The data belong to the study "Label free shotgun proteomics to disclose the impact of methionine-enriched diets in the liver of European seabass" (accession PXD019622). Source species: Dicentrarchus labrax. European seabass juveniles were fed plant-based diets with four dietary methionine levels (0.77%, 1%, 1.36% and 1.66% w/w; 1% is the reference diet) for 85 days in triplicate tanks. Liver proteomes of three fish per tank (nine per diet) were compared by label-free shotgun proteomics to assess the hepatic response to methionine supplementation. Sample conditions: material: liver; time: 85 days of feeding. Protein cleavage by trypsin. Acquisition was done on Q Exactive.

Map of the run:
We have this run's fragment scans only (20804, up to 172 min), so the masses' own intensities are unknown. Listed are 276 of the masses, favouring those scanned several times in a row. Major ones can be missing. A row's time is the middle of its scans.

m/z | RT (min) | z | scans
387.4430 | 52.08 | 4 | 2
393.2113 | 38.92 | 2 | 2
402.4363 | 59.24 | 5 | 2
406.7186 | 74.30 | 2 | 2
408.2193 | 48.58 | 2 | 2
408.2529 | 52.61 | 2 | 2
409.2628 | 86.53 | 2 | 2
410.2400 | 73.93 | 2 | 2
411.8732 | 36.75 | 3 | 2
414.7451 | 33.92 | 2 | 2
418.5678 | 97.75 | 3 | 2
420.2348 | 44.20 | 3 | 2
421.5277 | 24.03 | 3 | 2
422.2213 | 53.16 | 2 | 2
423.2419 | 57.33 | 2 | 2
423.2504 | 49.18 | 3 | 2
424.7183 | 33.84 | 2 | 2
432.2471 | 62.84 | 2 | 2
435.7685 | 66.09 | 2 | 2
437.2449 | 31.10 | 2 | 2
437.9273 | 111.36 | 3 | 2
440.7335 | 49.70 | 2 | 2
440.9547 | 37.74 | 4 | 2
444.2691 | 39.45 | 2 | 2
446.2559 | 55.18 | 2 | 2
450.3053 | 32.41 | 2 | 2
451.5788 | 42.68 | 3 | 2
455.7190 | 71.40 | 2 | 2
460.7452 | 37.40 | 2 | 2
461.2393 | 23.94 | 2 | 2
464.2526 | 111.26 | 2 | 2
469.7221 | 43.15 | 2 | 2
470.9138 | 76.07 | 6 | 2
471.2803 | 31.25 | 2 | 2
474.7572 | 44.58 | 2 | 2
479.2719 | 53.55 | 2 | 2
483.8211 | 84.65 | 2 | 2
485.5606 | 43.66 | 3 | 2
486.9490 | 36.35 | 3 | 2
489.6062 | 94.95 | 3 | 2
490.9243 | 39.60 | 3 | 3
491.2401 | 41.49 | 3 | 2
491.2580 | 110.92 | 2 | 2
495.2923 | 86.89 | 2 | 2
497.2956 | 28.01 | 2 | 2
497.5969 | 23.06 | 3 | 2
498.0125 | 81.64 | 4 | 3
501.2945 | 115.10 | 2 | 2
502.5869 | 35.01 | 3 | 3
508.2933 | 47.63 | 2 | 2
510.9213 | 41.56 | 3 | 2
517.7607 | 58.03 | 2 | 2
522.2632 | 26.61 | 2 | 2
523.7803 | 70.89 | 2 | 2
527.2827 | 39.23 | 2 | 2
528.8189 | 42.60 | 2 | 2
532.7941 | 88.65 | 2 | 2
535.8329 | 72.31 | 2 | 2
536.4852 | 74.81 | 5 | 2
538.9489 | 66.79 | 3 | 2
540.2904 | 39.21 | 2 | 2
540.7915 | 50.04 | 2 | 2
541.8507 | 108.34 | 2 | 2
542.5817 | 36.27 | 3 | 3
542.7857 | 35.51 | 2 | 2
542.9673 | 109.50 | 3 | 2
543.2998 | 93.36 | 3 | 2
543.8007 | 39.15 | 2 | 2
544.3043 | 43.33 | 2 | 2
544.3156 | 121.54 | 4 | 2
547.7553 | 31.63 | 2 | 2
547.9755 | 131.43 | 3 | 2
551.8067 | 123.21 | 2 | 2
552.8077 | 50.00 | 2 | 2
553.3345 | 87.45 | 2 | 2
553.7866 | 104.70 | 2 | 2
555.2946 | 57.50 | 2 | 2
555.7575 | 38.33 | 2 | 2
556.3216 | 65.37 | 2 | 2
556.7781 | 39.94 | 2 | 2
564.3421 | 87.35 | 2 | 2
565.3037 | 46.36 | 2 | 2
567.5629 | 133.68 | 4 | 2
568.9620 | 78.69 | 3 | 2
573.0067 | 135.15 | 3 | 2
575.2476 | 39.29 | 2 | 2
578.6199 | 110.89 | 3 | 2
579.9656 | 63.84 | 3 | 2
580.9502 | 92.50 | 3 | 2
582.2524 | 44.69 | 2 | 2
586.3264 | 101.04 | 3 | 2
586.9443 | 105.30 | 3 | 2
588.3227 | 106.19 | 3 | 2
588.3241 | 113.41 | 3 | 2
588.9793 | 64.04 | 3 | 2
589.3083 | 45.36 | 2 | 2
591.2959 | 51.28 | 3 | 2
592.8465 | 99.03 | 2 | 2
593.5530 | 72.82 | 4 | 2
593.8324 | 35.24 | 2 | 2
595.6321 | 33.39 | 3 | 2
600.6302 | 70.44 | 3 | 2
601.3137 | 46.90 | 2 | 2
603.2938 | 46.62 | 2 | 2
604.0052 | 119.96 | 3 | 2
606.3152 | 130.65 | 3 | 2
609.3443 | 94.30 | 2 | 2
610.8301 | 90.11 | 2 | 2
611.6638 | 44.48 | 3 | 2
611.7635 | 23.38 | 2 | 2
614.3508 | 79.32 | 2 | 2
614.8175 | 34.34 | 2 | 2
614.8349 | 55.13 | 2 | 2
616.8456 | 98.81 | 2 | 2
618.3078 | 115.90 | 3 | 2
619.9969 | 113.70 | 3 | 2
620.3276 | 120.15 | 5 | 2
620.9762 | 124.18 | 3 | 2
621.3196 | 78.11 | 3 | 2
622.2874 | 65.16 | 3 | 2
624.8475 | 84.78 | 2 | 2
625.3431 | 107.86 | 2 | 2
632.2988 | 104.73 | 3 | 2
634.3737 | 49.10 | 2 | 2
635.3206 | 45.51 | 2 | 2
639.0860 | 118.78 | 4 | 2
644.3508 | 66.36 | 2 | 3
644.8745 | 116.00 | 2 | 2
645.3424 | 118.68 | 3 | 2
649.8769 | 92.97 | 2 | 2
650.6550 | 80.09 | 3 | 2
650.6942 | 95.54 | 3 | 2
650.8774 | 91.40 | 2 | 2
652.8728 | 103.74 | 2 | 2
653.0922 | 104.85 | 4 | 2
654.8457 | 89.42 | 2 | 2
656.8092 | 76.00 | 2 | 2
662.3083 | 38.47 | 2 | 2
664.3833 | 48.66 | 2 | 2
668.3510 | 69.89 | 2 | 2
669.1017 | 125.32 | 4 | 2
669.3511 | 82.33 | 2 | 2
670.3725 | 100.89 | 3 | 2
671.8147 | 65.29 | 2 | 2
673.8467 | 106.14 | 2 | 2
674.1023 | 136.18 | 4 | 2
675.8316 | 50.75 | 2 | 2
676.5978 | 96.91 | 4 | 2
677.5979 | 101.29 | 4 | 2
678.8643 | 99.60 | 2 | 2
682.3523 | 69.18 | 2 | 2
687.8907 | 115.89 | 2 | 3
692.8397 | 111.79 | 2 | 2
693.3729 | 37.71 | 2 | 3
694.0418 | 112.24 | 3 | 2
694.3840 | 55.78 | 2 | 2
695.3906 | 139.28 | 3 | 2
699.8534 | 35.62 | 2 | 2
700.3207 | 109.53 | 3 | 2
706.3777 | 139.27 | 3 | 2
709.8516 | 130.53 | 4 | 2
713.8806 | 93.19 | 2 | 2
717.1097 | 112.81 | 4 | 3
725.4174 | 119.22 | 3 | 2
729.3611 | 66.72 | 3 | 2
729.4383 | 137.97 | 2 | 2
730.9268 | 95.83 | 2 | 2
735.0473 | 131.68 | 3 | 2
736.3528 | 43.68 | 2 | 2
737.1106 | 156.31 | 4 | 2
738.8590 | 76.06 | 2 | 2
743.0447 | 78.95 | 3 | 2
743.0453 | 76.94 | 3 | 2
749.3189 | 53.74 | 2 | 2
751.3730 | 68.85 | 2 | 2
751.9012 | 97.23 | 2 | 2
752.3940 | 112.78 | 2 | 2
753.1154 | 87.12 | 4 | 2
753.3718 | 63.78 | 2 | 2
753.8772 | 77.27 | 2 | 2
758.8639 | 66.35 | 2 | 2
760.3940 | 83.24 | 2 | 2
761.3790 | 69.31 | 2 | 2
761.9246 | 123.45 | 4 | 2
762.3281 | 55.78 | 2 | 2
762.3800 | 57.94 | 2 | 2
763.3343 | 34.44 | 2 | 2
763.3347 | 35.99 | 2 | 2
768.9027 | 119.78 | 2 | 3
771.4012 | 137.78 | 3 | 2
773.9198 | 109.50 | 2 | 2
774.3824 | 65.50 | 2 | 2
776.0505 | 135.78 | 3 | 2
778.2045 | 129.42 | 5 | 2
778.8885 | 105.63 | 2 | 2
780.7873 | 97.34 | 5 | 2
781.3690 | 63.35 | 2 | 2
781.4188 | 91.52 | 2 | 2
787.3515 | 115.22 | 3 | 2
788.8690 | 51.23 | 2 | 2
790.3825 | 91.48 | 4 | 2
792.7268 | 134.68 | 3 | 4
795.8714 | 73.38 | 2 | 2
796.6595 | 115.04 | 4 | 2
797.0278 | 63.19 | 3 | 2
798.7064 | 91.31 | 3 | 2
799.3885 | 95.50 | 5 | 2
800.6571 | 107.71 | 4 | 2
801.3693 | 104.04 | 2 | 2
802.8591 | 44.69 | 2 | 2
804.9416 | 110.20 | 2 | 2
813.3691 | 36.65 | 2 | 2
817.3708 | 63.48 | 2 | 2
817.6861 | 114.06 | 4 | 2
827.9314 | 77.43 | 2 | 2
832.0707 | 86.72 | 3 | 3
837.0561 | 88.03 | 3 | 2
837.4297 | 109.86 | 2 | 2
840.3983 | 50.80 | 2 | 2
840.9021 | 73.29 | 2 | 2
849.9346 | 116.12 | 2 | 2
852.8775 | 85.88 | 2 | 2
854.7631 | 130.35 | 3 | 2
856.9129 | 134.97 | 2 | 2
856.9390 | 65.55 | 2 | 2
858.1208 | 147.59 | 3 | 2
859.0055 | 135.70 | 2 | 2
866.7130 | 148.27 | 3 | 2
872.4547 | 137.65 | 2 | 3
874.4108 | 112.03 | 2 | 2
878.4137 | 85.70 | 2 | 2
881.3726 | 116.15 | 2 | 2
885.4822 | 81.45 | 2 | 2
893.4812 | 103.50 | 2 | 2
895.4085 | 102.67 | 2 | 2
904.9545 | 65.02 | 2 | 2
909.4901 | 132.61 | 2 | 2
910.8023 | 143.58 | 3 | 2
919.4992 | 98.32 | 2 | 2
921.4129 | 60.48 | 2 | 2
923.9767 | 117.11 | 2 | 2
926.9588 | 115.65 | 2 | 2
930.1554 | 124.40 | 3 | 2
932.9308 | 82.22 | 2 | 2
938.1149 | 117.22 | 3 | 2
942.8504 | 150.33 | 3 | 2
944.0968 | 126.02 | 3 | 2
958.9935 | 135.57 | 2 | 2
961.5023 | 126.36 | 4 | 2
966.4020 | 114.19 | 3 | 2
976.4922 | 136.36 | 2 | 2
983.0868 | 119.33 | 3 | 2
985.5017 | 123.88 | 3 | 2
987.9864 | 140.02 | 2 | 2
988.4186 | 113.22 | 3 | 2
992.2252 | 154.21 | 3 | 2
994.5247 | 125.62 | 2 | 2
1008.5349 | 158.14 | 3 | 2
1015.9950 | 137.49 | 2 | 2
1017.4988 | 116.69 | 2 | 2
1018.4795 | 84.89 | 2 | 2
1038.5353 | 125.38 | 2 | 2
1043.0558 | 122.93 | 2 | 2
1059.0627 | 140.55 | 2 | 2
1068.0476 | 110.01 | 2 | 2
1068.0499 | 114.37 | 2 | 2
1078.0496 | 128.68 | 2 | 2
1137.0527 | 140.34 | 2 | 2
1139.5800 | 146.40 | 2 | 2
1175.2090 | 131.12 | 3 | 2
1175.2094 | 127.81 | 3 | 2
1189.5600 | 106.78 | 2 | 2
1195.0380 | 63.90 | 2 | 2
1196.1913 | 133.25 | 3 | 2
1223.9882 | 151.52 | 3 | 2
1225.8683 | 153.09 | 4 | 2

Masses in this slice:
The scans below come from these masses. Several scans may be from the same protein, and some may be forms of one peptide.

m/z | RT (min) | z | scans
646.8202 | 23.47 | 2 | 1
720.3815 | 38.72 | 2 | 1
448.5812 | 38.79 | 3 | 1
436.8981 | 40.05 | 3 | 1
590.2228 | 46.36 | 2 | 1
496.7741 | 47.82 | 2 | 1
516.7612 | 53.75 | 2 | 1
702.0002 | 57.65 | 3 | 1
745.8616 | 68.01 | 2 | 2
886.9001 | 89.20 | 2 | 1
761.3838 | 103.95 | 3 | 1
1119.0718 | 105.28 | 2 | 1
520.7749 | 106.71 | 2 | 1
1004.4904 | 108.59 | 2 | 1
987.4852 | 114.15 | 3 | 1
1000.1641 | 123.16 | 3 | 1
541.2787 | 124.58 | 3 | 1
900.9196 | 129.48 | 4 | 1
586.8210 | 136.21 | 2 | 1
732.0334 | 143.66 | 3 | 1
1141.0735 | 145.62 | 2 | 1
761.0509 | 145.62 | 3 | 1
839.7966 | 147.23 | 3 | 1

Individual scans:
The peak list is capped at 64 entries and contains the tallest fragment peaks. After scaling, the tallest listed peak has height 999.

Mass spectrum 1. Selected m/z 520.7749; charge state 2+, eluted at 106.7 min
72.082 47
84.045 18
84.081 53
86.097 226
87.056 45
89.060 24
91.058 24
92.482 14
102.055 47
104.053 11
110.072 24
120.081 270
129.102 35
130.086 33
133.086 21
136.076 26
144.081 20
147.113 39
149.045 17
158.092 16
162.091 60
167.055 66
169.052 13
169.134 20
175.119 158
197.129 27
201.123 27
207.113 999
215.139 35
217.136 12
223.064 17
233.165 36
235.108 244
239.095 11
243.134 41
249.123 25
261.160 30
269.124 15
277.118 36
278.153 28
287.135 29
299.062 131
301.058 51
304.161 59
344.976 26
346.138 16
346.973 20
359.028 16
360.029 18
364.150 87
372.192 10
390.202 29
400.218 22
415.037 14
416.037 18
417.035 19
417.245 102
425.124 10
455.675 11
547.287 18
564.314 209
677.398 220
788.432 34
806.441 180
Top candidate: SFELFLER (firm, 99%)
Annotated peaks: y1 175.119; y2 304.161; y3 417.245; y4 564.314; y5 677.398; y6 806.441; b2 235.108; b3 364.150; y1-NH3 158.092; y2-NH3 287.135; y3-NH3 400.218; y4-NH3 547.287; y6-H2O 788.432; b3-H2O 346.138; a2 207.113; internal EL-CO 215.139; internal LF-CO 233.165; internal EL 243.134; internal FE-CO 249.123; internal LF 261.160; internal FE 277.118; internal FEL-H2O 372.192; internal FEL 390.202; imm. E-H2O 84.045; imm. L/I 86.097; imm. E 102.055; imm. F 120.081

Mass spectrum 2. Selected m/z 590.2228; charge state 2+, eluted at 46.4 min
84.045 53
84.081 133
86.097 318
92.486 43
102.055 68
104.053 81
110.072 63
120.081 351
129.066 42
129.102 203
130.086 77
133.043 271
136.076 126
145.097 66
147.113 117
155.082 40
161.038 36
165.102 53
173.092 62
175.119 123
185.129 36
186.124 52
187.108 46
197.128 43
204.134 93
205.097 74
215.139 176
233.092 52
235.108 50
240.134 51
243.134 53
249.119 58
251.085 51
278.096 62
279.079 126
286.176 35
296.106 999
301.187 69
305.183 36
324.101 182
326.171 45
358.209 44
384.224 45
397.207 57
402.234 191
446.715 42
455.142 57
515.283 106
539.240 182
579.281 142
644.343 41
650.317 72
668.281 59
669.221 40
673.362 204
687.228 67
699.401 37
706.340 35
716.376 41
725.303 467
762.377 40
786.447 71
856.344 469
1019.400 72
Top candidate: C[Carbamidomethyl]YMGEC[Carbamidomethyl]GFR (firm, 99%)
Annotated peaks: y1 175.119; y4 539.240; y5 668.281; y6 725.303; y7 856.344; y8 1019.400; b2 324.101; b3 455.142; a1 133.043; a2 296.106; internal GF 205.097; imm. E-H2O 84.045; imm. E 102.055; imm. M 104.053; imm. F 120.081; imm. Y 136.076

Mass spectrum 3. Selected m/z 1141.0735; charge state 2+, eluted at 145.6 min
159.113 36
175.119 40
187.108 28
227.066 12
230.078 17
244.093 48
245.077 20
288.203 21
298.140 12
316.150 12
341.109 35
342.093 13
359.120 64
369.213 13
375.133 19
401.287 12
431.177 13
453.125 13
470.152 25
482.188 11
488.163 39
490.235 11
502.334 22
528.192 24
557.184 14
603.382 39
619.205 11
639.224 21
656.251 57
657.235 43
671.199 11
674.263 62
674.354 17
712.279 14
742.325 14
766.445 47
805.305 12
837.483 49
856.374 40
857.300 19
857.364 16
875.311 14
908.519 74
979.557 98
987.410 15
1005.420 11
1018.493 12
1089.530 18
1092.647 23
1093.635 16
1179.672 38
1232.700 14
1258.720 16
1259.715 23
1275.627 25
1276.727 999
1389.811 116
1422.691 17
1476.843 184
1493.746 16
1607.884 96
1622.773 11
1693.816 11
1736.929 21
Top candidate: SVEDNEMSLPSLAAAYTTILR (firm, 99%)
Annotated peaks: y1 175.119; y2 288.203; y3 401.287; y4 502.334; y5 603.382; y6 766.445; y7 837.483; y8 908.519; y9 979.557; y10 1092.647; y11 1179.672; y12 1276.727; y13 1389.811; y14 1476.843; y15 1607.884; y16 1736.929; b2 187.108; b3 316.150; b4 431.177; b6 674.263; b7 805.305; b9 1005.420; y12-H2O 1258.720; b3-H2O 298.140; b5-NH3 528.192; b6-H2O 656.251; b6-NH3 657.235; b8-NH3 875.311; b9-H2O 987.410; a2 159.113; internal ED-H2O 227.066; internal DN 230.078; internal NE 244.093; internal ED 245.077; internal EDN-H2O 341.109; internal EDN 359.120; internal PSLA 369.213; internal NEM 375.133; internal EDNE 488.163; y12-H2O iso1 1259.715
Probably mixed in: SWDSLAEAFSVASAADALSNNR, 2+, precursor 1141.54. Ions: y4 490.235; y6 674.354; y10 1018.493; y11 1089.530; y13 1275.627; y14 1422.691; y16 1622.773; y17 1693.816

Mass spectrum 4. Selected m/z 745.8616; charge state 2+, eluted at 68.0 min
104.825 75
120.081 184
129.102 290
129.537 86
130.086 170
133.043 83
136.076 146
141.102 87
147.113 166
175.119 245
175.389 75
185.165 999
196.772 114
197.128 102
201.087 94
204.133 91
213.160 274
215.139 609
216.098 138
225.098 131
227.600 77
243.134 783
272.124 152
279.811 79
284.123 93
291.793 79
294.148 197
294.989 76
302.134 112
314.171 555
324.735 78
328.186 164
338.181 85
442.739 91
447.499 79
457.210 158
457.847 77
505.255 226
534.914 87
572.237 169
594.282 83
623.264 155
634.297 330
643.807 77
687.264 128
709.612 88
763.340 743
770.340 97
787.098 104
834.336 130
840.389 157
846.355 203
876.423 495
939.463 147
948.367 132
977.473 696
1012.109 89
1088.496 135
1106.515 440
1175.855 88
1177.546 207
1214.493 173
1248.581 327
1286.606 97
Top candidate: LEAAETLEEC[Carbamidomethyl]AVR (firm, 99%)
Annotated peaks: y1 175.119; y4 505.255; y5 634.297; y6 763.340; y7 876.423; y8 977.473; y9 1106.515; y10 1177.546; y11 1248.581; b2 243.134; b3 314.171; y9-H2O 1088.496; a2 215.139; internal EA 201.087; internal EAA 272.124; internal AET-H2O 284.123; internal AET 302.134; imm. C(cam) 133.043

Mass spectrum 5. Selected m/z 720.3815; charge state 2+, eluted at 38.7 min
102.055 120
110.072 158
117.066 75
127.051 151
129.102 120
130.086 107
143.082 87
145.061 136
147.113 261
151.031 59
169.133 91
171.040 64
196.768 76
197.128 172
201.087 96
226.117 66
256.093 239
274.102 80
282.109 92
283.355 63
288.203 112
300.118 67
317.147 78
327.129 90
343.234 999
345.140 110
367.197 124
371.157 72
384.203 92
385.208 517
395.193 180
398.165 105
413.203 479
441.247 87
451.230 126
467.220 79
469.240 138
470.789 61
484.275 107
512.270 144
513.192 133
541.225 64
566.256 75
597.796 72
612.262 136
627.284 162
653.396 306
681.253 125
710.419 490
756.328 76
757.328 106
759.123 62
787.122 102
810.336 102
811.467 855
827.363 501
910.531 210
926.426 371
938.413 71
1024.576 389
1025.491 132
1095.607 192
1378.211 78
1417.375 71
Top candidate: GSEAANVTGPGGVPVK (firm, 99%)
Annotated peaks: y1 147.113; y3 343.234; y7 653.396; y8 710.419; y9 811.467; y10 910.531; y11 1024.576; y12 1095.607; b2 145.061; b3 274.102; b4 345.140; y1-H2O 129.102; y1-NH3 130.086; b2-H2O 127.051; b3-H2O 256.093; b4-H2O 327.129; b5-H2O 398.165; b6-NH3 513.192; b7-NH3 612.262; a2 117.066; a4 317.147; internal AA 143.082; internal VP-CO 169.133; internal VP 197.128; internal EA 201.087; imm. E 102.055

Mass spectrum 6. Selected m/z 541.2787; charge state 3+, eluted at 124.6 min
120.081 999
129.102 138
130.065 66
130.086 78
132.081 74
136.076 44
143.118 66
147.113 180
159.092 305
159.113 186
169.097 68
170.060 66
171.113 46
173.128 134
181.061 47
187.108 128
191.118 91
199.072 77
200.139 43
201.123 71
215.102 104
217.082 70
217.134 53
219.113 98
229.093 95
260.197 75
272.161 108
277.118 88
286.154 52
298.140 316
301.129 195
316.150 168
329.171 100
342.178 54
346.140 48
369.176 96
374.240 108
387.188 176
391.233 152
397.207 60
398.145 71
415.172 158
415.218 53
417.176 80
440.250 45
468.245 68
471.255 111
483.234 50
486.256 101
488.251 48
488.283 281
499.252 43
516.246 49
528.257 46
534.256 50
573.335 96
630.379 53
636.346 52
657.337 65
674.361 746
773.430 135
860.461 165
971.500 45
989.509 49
Top candidate: VDTVAFESVWNNIK (firm, 99%)
Annotated peaks: y1 147.113; y2 260.197; y3 374.240; y4 488.283; y5 674.361; y6 773.430; y7 860.461; y8 989.509; b2 215.102; b3 316.150; b4 415.218; b5 486.256; y1-H2O 129.102; y1-NH3 130.086; y4-NH3 471.255; y5-NH3 657.337; y5-NH3++ 329.171; y8-H2O 971.500; b3-H2O 298.140; b4-H2O 397.207; b5-H2O 468.245; a2 187.108; internal VA-CO 143.118; internal VA 171.113; internal TV-CO 173.128; internal AF-CO 191.118; internal DT-H2O 199.072; internal TV 201.123; internal DT 217.082; internal AF 219.113; internal NN 229.093; internal TVA 272.161; internal FE 277.118; internal VW 286.154; internal WN 301.129; internal NNI 342.178; internal DTVA 387.188; internal WNN 415.172; internal WNNI 528.257; imm. F 120.081; imm. W 159.092

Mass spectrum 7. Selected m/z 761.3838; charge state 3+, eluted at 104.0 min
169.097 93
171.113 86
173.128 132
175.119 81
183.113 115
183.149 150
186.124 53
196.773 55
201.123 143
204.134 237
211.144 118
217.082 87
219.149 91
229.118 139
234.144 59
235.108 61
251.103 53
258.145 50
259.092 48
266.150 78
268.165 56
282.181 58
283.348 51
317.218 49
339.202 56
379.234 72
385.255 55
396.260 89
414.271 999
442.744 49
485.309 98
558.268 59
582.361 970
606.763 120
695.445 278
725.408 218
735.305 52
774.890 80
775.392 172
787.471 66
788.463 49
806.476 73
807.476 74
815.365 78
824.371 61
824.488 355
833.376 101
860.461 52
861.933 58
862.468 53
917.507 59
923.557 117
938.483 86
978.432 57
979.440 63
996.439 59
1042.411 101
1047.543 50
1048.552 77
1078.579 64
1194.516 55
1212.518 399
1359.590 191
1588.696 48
Top candidate: VAYSHSTSYTDFVELPAPLGK (firm, 99%)
Annotated peaks: y2 204.134; y3 317.218; y4 414.271; y5 485.309; y6 582.361; y7 695.445; y8 824.488; y9 923.557; b2 171.113; b5 558.268; b8 833.376; b9 996.439; b11 1212.518; b11++ 606.763; b12 1359.590; y2-H2O 186.124; y4-H2O 396.260; y8-H2O 806.476; b8-H2O 815.365; b9-H2O 978.432; b11-H2O 1194.516; internal PA 169.097; internal LP-CO 183.149; internal VE-CO 201.123; internal LP 211.144; internal TD 217.082; internal VE 229.118; internal AY 235.108; internal YS 251.103; internal PAP 266.150; internal PLG 268.165; internal LPA 282.181; internal APLG 339.202; internal LPAP 379.234; y8-H2O iso1 807.476; b9-H2O iso1 979.440

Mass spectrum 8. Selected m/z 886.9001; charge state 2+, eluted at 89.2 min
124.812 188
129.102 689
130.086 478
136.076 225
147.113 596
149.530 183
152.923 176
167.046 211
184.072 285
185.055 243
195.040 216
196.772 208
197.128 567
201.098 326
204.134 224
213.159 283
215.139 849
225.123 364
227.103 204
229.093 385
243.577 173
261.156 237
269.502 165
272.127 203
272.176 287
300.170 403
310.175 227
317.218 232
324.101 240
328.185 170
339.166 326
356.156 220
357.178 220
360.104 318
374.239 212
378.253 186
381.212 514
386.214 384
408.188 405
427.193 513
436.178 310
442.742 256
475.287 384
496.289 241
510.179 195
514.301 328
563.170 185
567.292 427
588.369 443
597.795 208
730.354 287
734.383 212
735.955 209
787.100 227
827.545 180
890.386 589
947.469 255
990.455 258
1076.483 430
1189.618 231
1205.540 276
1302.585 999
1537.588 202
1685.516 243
Top candidate: EINNPESVC[Carbamidomethyl]YWAYK (firm, 99%)
Annotated peaks: y1 147.113; y2 310.175; y3 381.212; y4 567.292; y5 730.354; y6 890.386; y8 1076.483; y9 1205.540; y10 1302.585; b3 357.178; y1-H2O 129.102; y1-NH3 130.086; b2-H2O 225.123; b3-H2O 339.166; a2 215.139; internal C[Carbamidomethyl]YW 510.179; imm. Y 136.076

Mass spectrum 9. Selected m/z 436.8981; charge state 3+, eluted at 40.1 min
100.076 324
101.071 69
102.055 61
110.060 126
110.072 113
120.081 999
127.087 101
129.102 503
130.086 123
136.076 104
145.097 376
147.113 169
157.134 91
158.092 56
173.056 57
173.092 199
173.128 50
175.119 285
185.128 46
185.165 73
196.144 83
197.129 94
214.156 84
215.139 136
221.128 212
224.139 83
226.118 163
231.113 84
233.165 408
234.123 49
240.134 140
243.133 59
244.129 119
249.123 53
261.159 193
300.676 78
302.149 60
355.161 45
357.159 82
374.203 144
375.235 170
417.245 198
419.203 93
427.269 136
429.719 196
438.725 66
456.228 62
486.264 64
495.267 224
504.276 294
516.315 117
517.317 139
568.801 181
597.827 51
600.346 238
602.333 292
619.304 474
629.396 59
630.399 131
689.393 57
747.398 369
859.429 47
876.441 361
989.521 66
Top candidate: ATFLEKDESIR (firm, 99%)
Annotated peaks: y1 175.119; y3 375.235; y4 504.276; y5 619.304; y6 747.398; y6++ 374.203; y7 876.441; y7++ 438.725; y8 989.521; y8++ 495.267; y9++ 568.801; b2 173.092; y1-NH3 158.092; y4-H2O 486.264; y4-NH3++ 244.129; y7-H2O++ 429.719; b3-H2O 302.149; a2 145.097; internal LE-CO 215.139; internal TF-CO 221.128; internal TF-H2O 231.113; internal FL-CO 233.165; internal LE 243.133; internal TF 249.123; internal FL 261.159; imm. E 102.055; imm. F 120.081

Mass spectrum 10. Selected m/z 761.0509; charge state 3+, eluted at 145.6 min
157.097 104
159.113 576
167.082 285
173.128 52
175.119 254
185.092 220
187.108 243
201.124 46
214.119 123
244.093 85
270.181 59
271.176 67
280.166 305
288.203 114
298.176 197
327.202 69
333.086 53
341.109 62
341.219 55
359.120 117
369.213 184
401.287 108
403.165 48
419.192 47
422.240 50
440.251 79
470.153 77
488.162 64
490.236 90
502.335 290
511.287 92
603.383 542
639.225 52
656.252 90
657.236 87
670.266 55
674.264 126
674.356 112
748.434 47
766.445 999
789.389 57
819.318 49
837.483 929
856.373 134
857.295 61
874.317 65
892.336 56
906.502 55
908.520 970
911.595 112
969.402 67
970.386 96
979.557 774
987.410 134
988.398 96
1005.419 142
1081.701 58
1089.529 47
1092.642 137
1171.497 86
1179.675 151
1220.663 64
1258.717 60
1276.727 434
Same neutral mass as scan 3, in a different charge state and at about the same time. Recurring here: that scan's y5, y6, y7, y8, y9, y10, y11 and y12.
Top candidate: SVEDNEMSLPSLAAAYTTILR (firm, 99%)
Annotated peaks: y1 175.119; y2 288.203; y3 401.287; y4 502.335; y5 603.383; y6 766.445; y7 837.483; y8 908.520; y9 979.557; y10 1092.642; y11 1179.675; y12 1276.727; b2 187.108; b6 674.264; b8 892.336; b9 1005.419; y2-NH3 271.176; y6-H2O 748.434; y12-H2O 1258.717; b6-H2O 656.252; b6-NH3 657.236; b8-H2O 874.317; b9-H2O 987.410; b9-NH3 988.398; b11-H2O 1171.497; a2 159.113; internal PS-CO 157.097; internal PS-H2O 167.082; internal SL-CO 173.128; internal PS 185.092; internal SL 201.124; internal AAA 214.119; internal NE 244.093; internal SLP-H2O 280.166; internal SLP 298.176; internal LAAA 327.202; internal EDN-H2O 341.109; internal EDN 359.120; internal PSLA 369.213; internal PSLAA 440.251; internal EDNE 488.162; internal PSLAAA 511.287
Probably mixed in: SWDSLAEAFSVASAADALSNNR, 3+, precursor 761.36. Ions: y4 490.236; y6 674.356; y7 789.389; y11 1089.529

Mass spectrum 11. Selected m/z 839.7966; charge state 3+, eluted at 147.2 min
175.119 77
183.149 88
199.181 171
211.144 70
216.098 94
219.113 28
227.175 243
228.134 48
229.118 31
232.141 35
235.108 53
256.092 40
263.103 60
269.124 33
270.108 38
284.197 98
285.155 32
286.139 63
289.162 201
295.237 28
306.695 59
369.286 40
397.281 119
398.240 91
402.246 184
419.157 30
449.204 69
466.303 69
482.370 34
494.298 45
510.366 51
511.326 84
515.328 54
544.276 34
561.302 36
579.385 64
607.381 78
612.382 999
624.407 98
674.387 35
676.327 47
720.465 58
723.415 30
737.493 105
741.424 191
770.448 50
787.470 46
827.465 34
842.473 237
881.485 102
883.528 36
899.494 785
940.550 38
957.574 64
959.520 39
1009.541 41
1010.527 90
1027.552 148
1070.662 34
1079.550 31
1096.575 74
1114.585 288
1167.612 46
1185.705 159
Top candidate: ILLGLNLYGLDFASQGTEPILGGR (firm, 99%)
Annotated peaks: y1 175.119; y2 232.141; y3 289.162; y4 402.246; y5 515.328; y6 612.382; y6++ 306.695; y7 741.424; y8 842.473; y9 899.494; y10 1027.552; y11 1114.585; b2 227.175; b4 397.281; b5 510.366; b6 624.407; b7 737.493; b9 957.574; b10 1070.662; y7-H2O 723.415; y9-H2O 881.485; y10-H2O 1009.541; y10-NH3 1010.527; y11-H2O 1096.575; y12-H2O 1167.612; b6-NH3 607.381; b7-NH3 720.465; b8-NH3 883.528; b9-NH3 940.550; a2 199.181; a4 369.286; a5 482.370; internal PI-CO 183.149; internal PI 211.144; internal SQ 216.098; internal FA 219.113; internal LN 228.134; internal LD 229.118; internal DF-CO 235.108; internal DF 263.103; internal LLG 284.197; internal GLN 285.155; internal GLD 286.139; internal LGLN 398.240; internal YGLD 449.204

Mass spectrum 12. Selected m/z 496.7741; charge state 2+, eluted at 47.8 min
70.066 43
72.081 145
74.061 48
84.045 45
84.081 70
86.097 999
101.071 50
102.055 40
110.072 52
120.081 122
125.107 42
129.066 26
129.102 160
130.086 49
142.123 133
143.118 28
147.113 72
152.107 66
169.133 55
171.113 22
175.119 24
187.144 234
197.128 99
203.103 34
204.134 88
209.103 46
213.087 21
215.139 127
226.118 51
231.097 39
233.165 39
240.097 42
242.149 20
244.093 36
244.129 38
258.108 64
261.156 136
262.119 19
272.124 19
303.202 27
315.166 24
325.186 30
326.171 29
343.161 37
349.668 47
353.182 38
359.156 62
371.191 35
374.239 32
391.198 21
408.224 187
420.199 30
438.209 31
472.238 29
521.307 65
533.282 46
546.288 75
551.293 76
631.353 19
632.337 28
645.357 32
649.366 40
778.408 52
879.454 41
Top candidate: LTEQIFNK (firm, 99%)
Annotated peaks: y1 147.113; y2 261.156; y3 408.224; y4 521.307; y5 649.366; y5++ 325.186; y6 778.408; y7 879.454; b2 215.139; b4 472.238; y1-H2O 129.102; y1-NH3 130.086; y2-NH3 244.129; y3-NH3 391.198; y5-NH3 632.337; b2-H2O 197.128; b3-H2O 326.171; a2 187.144; internal TE-CO 203.103; internal TE-H2O 213.087; internal TE 231.097; internal EQ-H2O 240.097; internal QI 242.149; internal EQ 258.108; internal FN 262.119; internal EQI-H2O 353.182; internal TEQ 359.156; internal EQI 371.191; imm. T 74.061; imm. E-H2O 84.045; imm. K-NH3 84.081; imm. L/I 86.097; imm. Q 101.071; imm. E 102.055; imm. F 120.081
Probably mixed in: AHGATIM[Oxidation]AAVGDAVGK, 3+, precursor 495.59. Ions: y2 204.134; b2 209.103; y3 303.202; y4 374.239; b5 438.209; y6 546.288; b6 551.293; y7 645.357

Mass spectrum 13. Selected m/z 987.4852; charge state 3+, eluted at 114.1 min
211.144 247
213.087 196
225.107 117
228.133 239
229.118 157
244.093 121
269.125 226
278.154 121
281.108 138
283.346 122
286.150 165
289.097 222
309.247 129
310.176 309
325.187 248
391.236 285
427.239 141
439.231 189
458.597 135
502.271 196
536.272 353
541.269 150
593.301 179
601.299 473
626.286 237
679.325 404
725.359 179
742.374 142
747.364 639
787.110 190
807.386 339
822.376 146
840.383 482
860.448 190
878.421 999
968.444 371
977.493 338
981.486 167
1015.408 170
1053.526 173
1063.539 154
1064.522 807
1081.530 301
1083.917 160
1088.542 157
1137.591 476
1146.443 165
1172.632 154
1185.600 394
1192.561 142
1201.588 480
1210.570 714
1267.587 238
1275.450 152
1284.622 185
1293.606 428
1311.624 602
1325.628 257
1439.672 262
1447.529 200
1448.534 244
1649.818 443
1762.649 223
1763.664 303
Top candidate: ERPQDVDQLETPLNNFSVAQC[Carbamidomethyl]QLMK (good, 90%)
Annotated peaks: y2 278.154; y3 391.236; y5 679.325; y6 807.386; y7 878.421; y8 977.493; y9 1064.522; y11 1325.628; y12 1439.672; y14 1649.818; b2 286.150; b5 626.286; b6 725.359; b7 840.383; b8 968.444; b9 1081.530; b9++ 541.269; b10 1210.570; b11 1311.624; y4-NH3 502.271; b2-NH3 269.125; b7-H2O 822.376; b10-H2O 1192.561; b11-H2O 1293.606; a9 1053.526; p-H2O+++ 981.486; internal PL 211.144; internal LN 228.133; internal QD 244.093; internal QC[Carbamidomethyl] 289.097; internal PLN 325.187; internal PLNN 439.231

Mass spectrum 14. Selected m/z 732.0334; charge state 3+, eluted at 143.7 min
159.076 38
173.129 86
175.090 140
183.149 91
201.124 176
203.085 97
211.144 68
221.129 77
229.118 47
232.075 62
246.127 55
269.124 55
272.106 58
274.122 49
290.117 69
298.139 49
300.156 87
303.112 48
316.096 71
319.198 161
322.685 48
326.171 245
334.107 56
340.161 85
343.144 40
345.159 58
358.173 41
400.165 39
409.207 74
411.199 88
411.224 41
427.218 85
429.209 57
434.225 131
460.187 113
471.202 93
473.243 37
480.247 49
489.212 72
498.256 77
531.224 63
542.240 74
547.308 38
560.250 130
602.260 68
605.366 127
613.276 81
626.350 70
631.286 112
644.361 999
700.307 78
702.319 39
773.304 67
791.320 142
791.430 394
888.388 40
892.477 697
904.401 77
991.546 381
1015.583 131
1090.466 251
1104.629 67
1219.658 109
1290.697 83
Top candidate: MASAGAAAC[Carbamidomethyl]IADIVTFPLDTAK (firm, 99%)
Annotated peaks: y3 319.198; y4 434.225; y5 547.308; y6 644.361; y6++ 322.685; y7 791.430; y8 892.477; y9 991.546; y10 1104.629; y11 1219.658; y12 1290.697; b2 203.085; b3 290.117; b6 489.212; b7 560.250; b8 631.286; b9 791.320; b10 904.401; b12 1090.466; y2-NH3 201.124; y6-H2O 626.350; b3-H2O 272.106; b4-H2O 343.144; b5-H2O 400.165; b6-H2O 471.202; b7-H2O 542.240; b8-H2O 613.276; b9-H2O 773.304; a2 175.090; internal AS 159.076; internal PL-CO 183.149; internal PL 211.144; internal DI 229.118; internal AC[Carbamidomethyl] 232.075; internal C[Carbamidomethyl]I-CO 246.127; internal C[Carbamidomethyl]I 274.122; internal IAD 300.156; internal AAC[Carbamidomethyl] 303.112; internal PLD 326.171; internal AC[Carbamidomethyl]I 345.159; internal PLDT 427.218; internal C[Carbamidomethyl]IAD 460.187; internal FPLD 473.243; internal PLDTA 498.256

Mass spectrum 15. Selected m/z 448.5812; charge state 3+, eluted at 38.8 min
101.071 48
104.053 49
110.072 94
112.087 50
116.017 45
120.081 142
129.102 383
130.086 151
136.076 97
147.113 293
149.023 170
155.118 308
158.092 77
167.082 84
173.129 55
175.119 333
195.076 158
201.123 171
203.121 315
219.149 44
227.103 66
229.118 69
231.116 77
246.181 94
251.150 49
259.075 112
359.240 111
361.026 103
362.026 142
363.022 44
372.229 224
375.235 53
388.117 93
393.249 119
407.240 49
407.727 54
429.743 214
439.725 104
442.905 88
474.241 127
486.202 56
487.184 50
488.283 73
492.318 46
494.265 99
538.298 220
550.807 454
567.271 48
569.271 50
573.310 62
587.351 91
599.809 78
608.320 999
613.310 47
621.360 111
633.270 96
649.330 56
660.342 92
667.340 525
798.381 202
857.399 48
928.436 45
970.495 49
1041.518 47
Top candidate: KDLEDRVEALR (firm, 99%)
Annotated peaks: y1 175.119; y3 359.240; y4 488.283; y5 587.351; y6++ 372.229; y7++ 429.743; y8++ 494.265; y9++ 550.807; y10++ 608.320; y1-NH3 158.092; y8-NH3 970.495; y10-NH3++ 599.809; b2-NH3 227.103; p-NH3+++ 442.905; imm. R-NH3 112.087

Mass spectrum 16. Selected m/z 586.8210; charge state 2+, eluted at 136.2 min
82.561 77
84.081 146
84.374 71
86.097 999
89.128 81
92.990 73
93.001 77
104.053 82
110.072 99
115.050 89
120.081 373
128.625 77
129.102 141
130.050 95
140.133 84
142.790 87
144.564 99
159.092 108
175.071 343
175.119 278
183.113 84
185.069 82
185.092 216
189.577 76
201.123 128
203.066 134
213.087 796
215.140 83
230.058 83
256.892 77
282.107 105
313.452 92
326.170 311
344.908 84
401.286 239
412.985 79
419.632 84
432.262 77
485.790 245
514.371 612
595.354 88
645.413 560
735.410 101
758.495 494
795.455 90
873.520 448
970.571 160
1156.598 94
Top candidate: DSPDLMLLLR (firm, 99%)
Annotated peaks: y1 175.119; y3 401.286; y4 514.371; y5 645.413; y6 758.495; y7 873.520; y8 970.571; y8++ 485.790; b2 203.066; b3-H2O 282.107; a2 175.071; internal SP 185.092; internal PD 213.087; internal PDL 326.170; imm. L/I 86.097; imm. M 104.053

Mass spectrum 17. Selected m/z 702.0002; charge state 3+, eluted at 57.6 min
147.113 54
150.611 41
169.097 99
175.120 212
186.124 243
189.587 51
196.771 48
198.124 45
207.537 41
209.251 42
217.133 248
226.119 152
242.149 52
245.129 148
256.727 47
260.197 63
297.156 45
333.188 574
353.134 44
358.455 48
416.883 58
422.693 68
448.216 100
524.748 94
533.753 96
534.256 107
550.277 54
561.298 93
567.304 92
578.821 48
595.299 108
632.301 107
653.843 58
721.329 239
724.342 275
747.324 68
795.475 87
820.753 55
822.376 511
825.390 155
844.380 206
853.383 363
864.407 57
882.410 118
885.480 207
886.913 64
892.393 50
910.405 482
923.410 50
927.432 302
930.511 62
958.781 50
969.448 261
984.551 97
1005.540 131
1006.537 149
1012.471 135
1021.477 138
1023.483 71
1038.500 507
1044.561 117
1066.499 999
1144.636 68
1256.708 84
Top candidate: RQFYEEGKPFTC[Carbamidomethyl]LDGTR (firm, 99%)
Annotated peaks: y1 175.120; y3 333.188; y4 448.216; y5 561.298; y6 721.329; y7 822.376; y8 969.448; y9 1066.499; y9++ 533.753; b4 595.299; b5 724.342; b6 853.383; b7 910.405; b8 1038.500; y9-H2O++ 524.748; b7-H2O 892.393; b8-NH3 1021.477; a4 567.304; a6 825.390; a7 882.410; internal GK 186.124; internal PF-CO 217.133; internal PF 245.129; y9++ iso1 534.256

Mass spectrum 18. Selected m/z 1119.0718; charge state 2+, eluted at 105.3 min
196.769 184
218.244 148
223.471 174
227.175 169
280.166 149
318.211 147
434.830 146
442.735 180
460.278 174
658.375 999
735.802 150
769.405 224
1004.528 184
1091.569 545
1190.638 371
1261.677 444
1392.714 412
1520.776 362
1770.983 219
Top candidate: ILAGC[Carbamidomethyl]TTGAMAVSFAQPTDVVK (good, 90%)
Annotated peaks: y4 460.278; y6 658.375; y10 1091.569; y11 1190.638; y12 1261.677; y13 1392.714; y15 1520.776; b2 227.175; y7-NH3 769.405

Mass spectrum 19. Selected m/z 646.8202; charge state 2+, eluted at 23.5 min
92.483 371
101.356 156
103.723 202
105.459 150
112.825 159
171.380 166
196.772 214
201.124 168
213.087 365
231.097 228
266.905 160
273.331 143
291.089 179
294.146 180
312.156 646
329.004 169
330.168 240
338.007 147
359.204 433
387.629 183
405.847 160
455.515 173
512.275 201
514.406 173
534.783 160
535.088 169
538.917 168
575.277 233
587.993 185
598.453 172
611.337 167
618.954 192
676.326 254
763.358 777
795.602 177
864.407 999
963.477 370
Top candidate: ETVVTSTSEPSR (firm, 99%)
Annotated peaks: y3 359.204; y5 575.277; y6 676.326; y7 763.358; y8 864.407; y9 963.477; b2 231.097; b3 330.168; b2-H2O 213.087; b3-H2O 312.156; b5-H2O 512.275; internal TV 201.124

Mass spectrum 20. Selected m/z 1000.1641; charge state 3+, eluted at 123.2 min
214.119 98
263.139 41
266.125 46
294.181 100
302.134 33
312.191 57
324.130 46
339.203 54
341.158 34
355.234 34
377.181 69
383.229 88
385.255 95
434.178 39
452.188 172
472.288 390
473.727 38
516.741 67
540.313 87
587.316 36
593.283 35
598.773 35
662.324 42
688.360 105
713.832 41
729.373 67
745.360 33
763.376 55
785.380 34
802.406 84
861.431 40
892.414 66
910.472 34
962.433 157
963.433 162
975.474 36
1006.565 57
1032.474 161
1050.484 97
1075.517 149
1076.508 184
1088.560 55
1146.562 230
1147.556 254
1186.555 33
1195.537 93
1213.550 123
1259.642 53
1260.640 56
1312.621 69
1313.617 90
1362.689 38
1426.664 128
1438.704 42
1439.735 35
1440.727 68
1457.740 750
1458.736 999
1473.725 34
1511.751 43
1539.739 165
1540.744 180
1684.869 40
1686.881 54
Top candidate: unassigned

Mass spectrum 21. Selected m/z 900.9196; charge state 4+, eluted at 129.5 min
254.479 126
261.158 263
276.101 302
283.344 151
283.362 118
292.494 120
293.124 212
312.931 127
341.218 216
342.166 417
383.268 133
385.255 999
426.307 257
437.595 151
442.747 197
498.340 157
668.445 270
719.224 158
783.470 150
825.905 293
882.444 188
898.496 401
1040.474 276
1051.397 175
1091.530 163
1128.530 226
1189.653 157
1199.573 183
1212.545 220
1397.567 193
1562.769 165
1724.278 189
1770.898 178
Top candidate: SMGFDDAERSEATQALELSEEDYKDDGLIPLR (good, 90%)
Annotated peaks: y3 385.255; y4 498.340; y6 668.445; y7 783.470; y8 898.496; y10 1189.653; y13 1562.769; b3 276.101; b13 1397.567

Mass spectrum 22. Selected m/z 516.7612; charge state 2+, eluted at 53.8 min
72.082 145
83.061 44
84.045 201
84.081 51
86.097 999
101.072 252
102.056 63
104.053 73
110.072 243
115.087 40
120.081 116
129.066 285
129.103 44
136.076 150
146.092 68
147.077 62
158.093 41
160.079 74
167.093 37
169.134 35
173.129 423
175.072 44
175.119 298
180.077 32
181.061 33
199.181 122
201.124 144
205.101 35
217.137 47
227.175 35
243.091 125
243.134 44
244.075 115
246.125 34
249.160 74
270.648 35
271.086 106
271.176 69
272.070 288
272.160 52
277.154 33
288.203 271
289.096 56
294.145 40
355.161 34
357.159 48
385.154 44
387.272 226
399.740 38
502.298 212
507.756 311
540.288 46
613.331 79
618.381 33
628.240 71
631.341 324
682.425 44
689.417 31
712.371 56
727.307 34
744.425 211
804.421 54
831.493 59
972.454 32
Top candidate: QC[Carbamidomethyl]IEDVIR (firm, 99%)
Annotated peaks: y1 175.119; y2 288.203; y3 387.272; y4 502.298; y5 631.341; y6 744.425; b2 289.096; y1-NH3 158.093; y2-NH3 271.176; y5-H2O 613.331; b2-H2O 271.086; b2-NH3 272.070; b3-NH3 385.154; b5-H2O 628.240; b6-H2O 727.307; a1 101.072; p-H2O++ 507.756; internal IE 243.134; imm. V 72.082; imm. E-H2O 84.045; imm. L/I 86.097; imm. E 102.056
Probably mixed in: SIAAATSALVK, 2+, precursor 516.31. Ions: b2 201.124; b3 272.160; y6 618.381; y7 689.417; y9 831.493

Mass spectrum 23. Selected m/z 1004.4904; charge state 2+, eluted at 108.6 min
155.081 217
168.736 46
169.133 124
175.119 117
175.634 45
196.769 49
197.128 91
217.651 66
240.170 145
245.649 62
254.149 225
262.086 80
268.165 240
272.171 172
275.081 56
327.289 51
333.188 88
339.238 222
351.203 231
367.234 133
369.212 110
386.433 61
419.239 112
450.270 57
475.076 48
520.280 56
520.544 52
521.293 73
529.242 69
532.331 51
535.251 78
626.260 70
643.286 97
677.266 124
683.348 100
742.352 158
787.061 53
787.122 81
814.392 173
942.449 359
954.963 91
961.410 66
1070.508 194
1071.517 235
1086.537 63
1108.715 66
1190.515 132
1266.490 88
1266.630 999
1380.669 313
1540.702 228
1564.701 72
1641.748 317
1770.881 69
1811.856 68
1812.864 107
Top candidate: VPGITC[Carbamidomethyl]NPVQGAMYTFPR (firm, 99%)
Annotated peaks: y1 175.119; y2 272.171; y3 419.239; y5 683.348; y6 814.392; y8 942.449; y9 1070.508; y11 1266.630; y12 1380.669; y13 1540.702; y14 1641.748; y16 1811.856; y17++ 954.963; b2 197.128; b3 254.149; b4 367.234; b7 742.352; b5-H2O 450.270; a2 169.133; a4 339.238; internal PG 155.081; internal TC[Carbamidomethyl] 262.086; internal PGI 268.165; internal C[Carbamidomethyl]N 275.081; internal PGIT 369.212; internal PGITC[Carbamidomethyl] 529.242; internal PGITC[Carbamidomethyl]N 643.286; y9 iso1 1071.517; y16 iso1 1812.864

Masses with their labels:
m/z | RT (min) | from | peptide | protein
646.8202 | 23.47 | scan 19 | ETVVTSTSEPSR | prkcsh
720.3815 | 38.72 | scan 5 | GSEAANVTGPGGVPVK | Y-box binding protein 2 (A0A8P4GHT4)
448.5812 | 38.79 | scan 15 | KDLEDRVEALR | prkcsh
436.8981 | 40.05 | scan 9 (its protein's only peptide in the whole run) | ATFLEKDESIR | uchl3 (rests on one peptide)
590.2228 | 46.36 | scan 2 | C[Carbamidomethyl]YMGEC[Carbamidomethyl]GFR | si:ch211-217a12.1
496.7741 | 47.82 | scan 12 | LTEQIFNK | si:ch211-217a12.1
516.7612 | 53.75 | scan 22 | QC[Carbamidomethyl]IEDVIR | si:ch211-217a12.1
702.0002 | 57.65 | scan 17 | RQFYEEGKPFTC[Carbamidomethyl]LDGTR | prkcsh
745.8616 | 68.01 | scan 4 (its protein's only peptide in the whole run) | LEAAETLEEC[Carbamidomethyl]AVR | Kinesin light chain (A0A8C4IIS2) (rests on one peptide)
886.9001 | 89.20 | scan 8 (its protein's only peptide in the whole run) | EINNPESVC[Carbamidomethyl]YWAYK | deoxyhypusine synthase (A0A8C4IX53) (rests on one peptide)
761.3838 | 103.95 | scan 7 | VAYSHSTSYTDFVELPAPLGK | EGF-like domain-containing protein (A0A8C4H5Z3)
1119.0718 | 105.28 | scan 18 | ILAGC[Carbamidomethyl]TTGAMAVSFAQPTDVVK | ucp1
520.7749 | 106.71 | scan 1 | SFELFLER | Histamine N-methyltransferase (A0A8C4HZB9)
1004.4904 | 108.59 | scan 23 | VPGITC[Carbamidomethyl]NPVQGAMYTFPR | si:ch211-217a12.1
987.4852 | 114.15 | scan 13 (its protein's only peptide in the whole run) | ERPQDVDQLETPLNNFSVAQC[Carbamidomethyl]QLMK | akt1 (rests on one peptide)
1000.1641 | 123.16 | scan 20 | unknown | -
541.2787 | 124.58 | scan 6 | VDTVAFESVWNNIK | prkcsh
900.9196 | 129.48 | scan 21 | SMGFDDAERSEATQALELSEEDYKDDGLIPLR | txnl1
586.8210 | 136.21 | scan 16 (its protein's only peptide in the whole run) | DSPDLMLLLR | Negative elongation factor complex member B (A0A8C4NTI6) (rests on one peptide)
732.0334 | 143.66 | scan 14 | MASAGAAAC[Carbamidomethyl]IADIVTFPLDTAK | ucp1
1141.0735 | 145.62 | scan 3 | SVEDNEMSLPSLAAAYTTILR | gch1
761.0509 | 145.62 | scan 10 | SVEDNEMSLPSLAAAYTTILR | gch1
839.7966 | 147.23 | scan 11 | ILLGLNLYGLDFASQGTEPILGGR | chid1

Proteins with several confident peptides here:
- Scans 2, 12, 22 and 23: 4 peptides of Alanine aminotransferase 1 (si:ch211-217a12.1, A0A8C4NQU9). These scans cover residues 306-313, 368-376 and 445-470 of its 549 residues.
- Scans 6, 15, 17 and 19: 4 peptides of Glucosidase 2 subunit beta (prkcsh, A0A8P4GI38). These scans cover residues 45-61, 184-194, 280-293 and 505-516 of its 545 residues.
- Scans 14 and 18: 2 peptides of Dicarboxylate carrier UCP2 (ucp1, A0A8C4F8S6). These scans cover residues 17-38 and 116-137 of its 310 residues.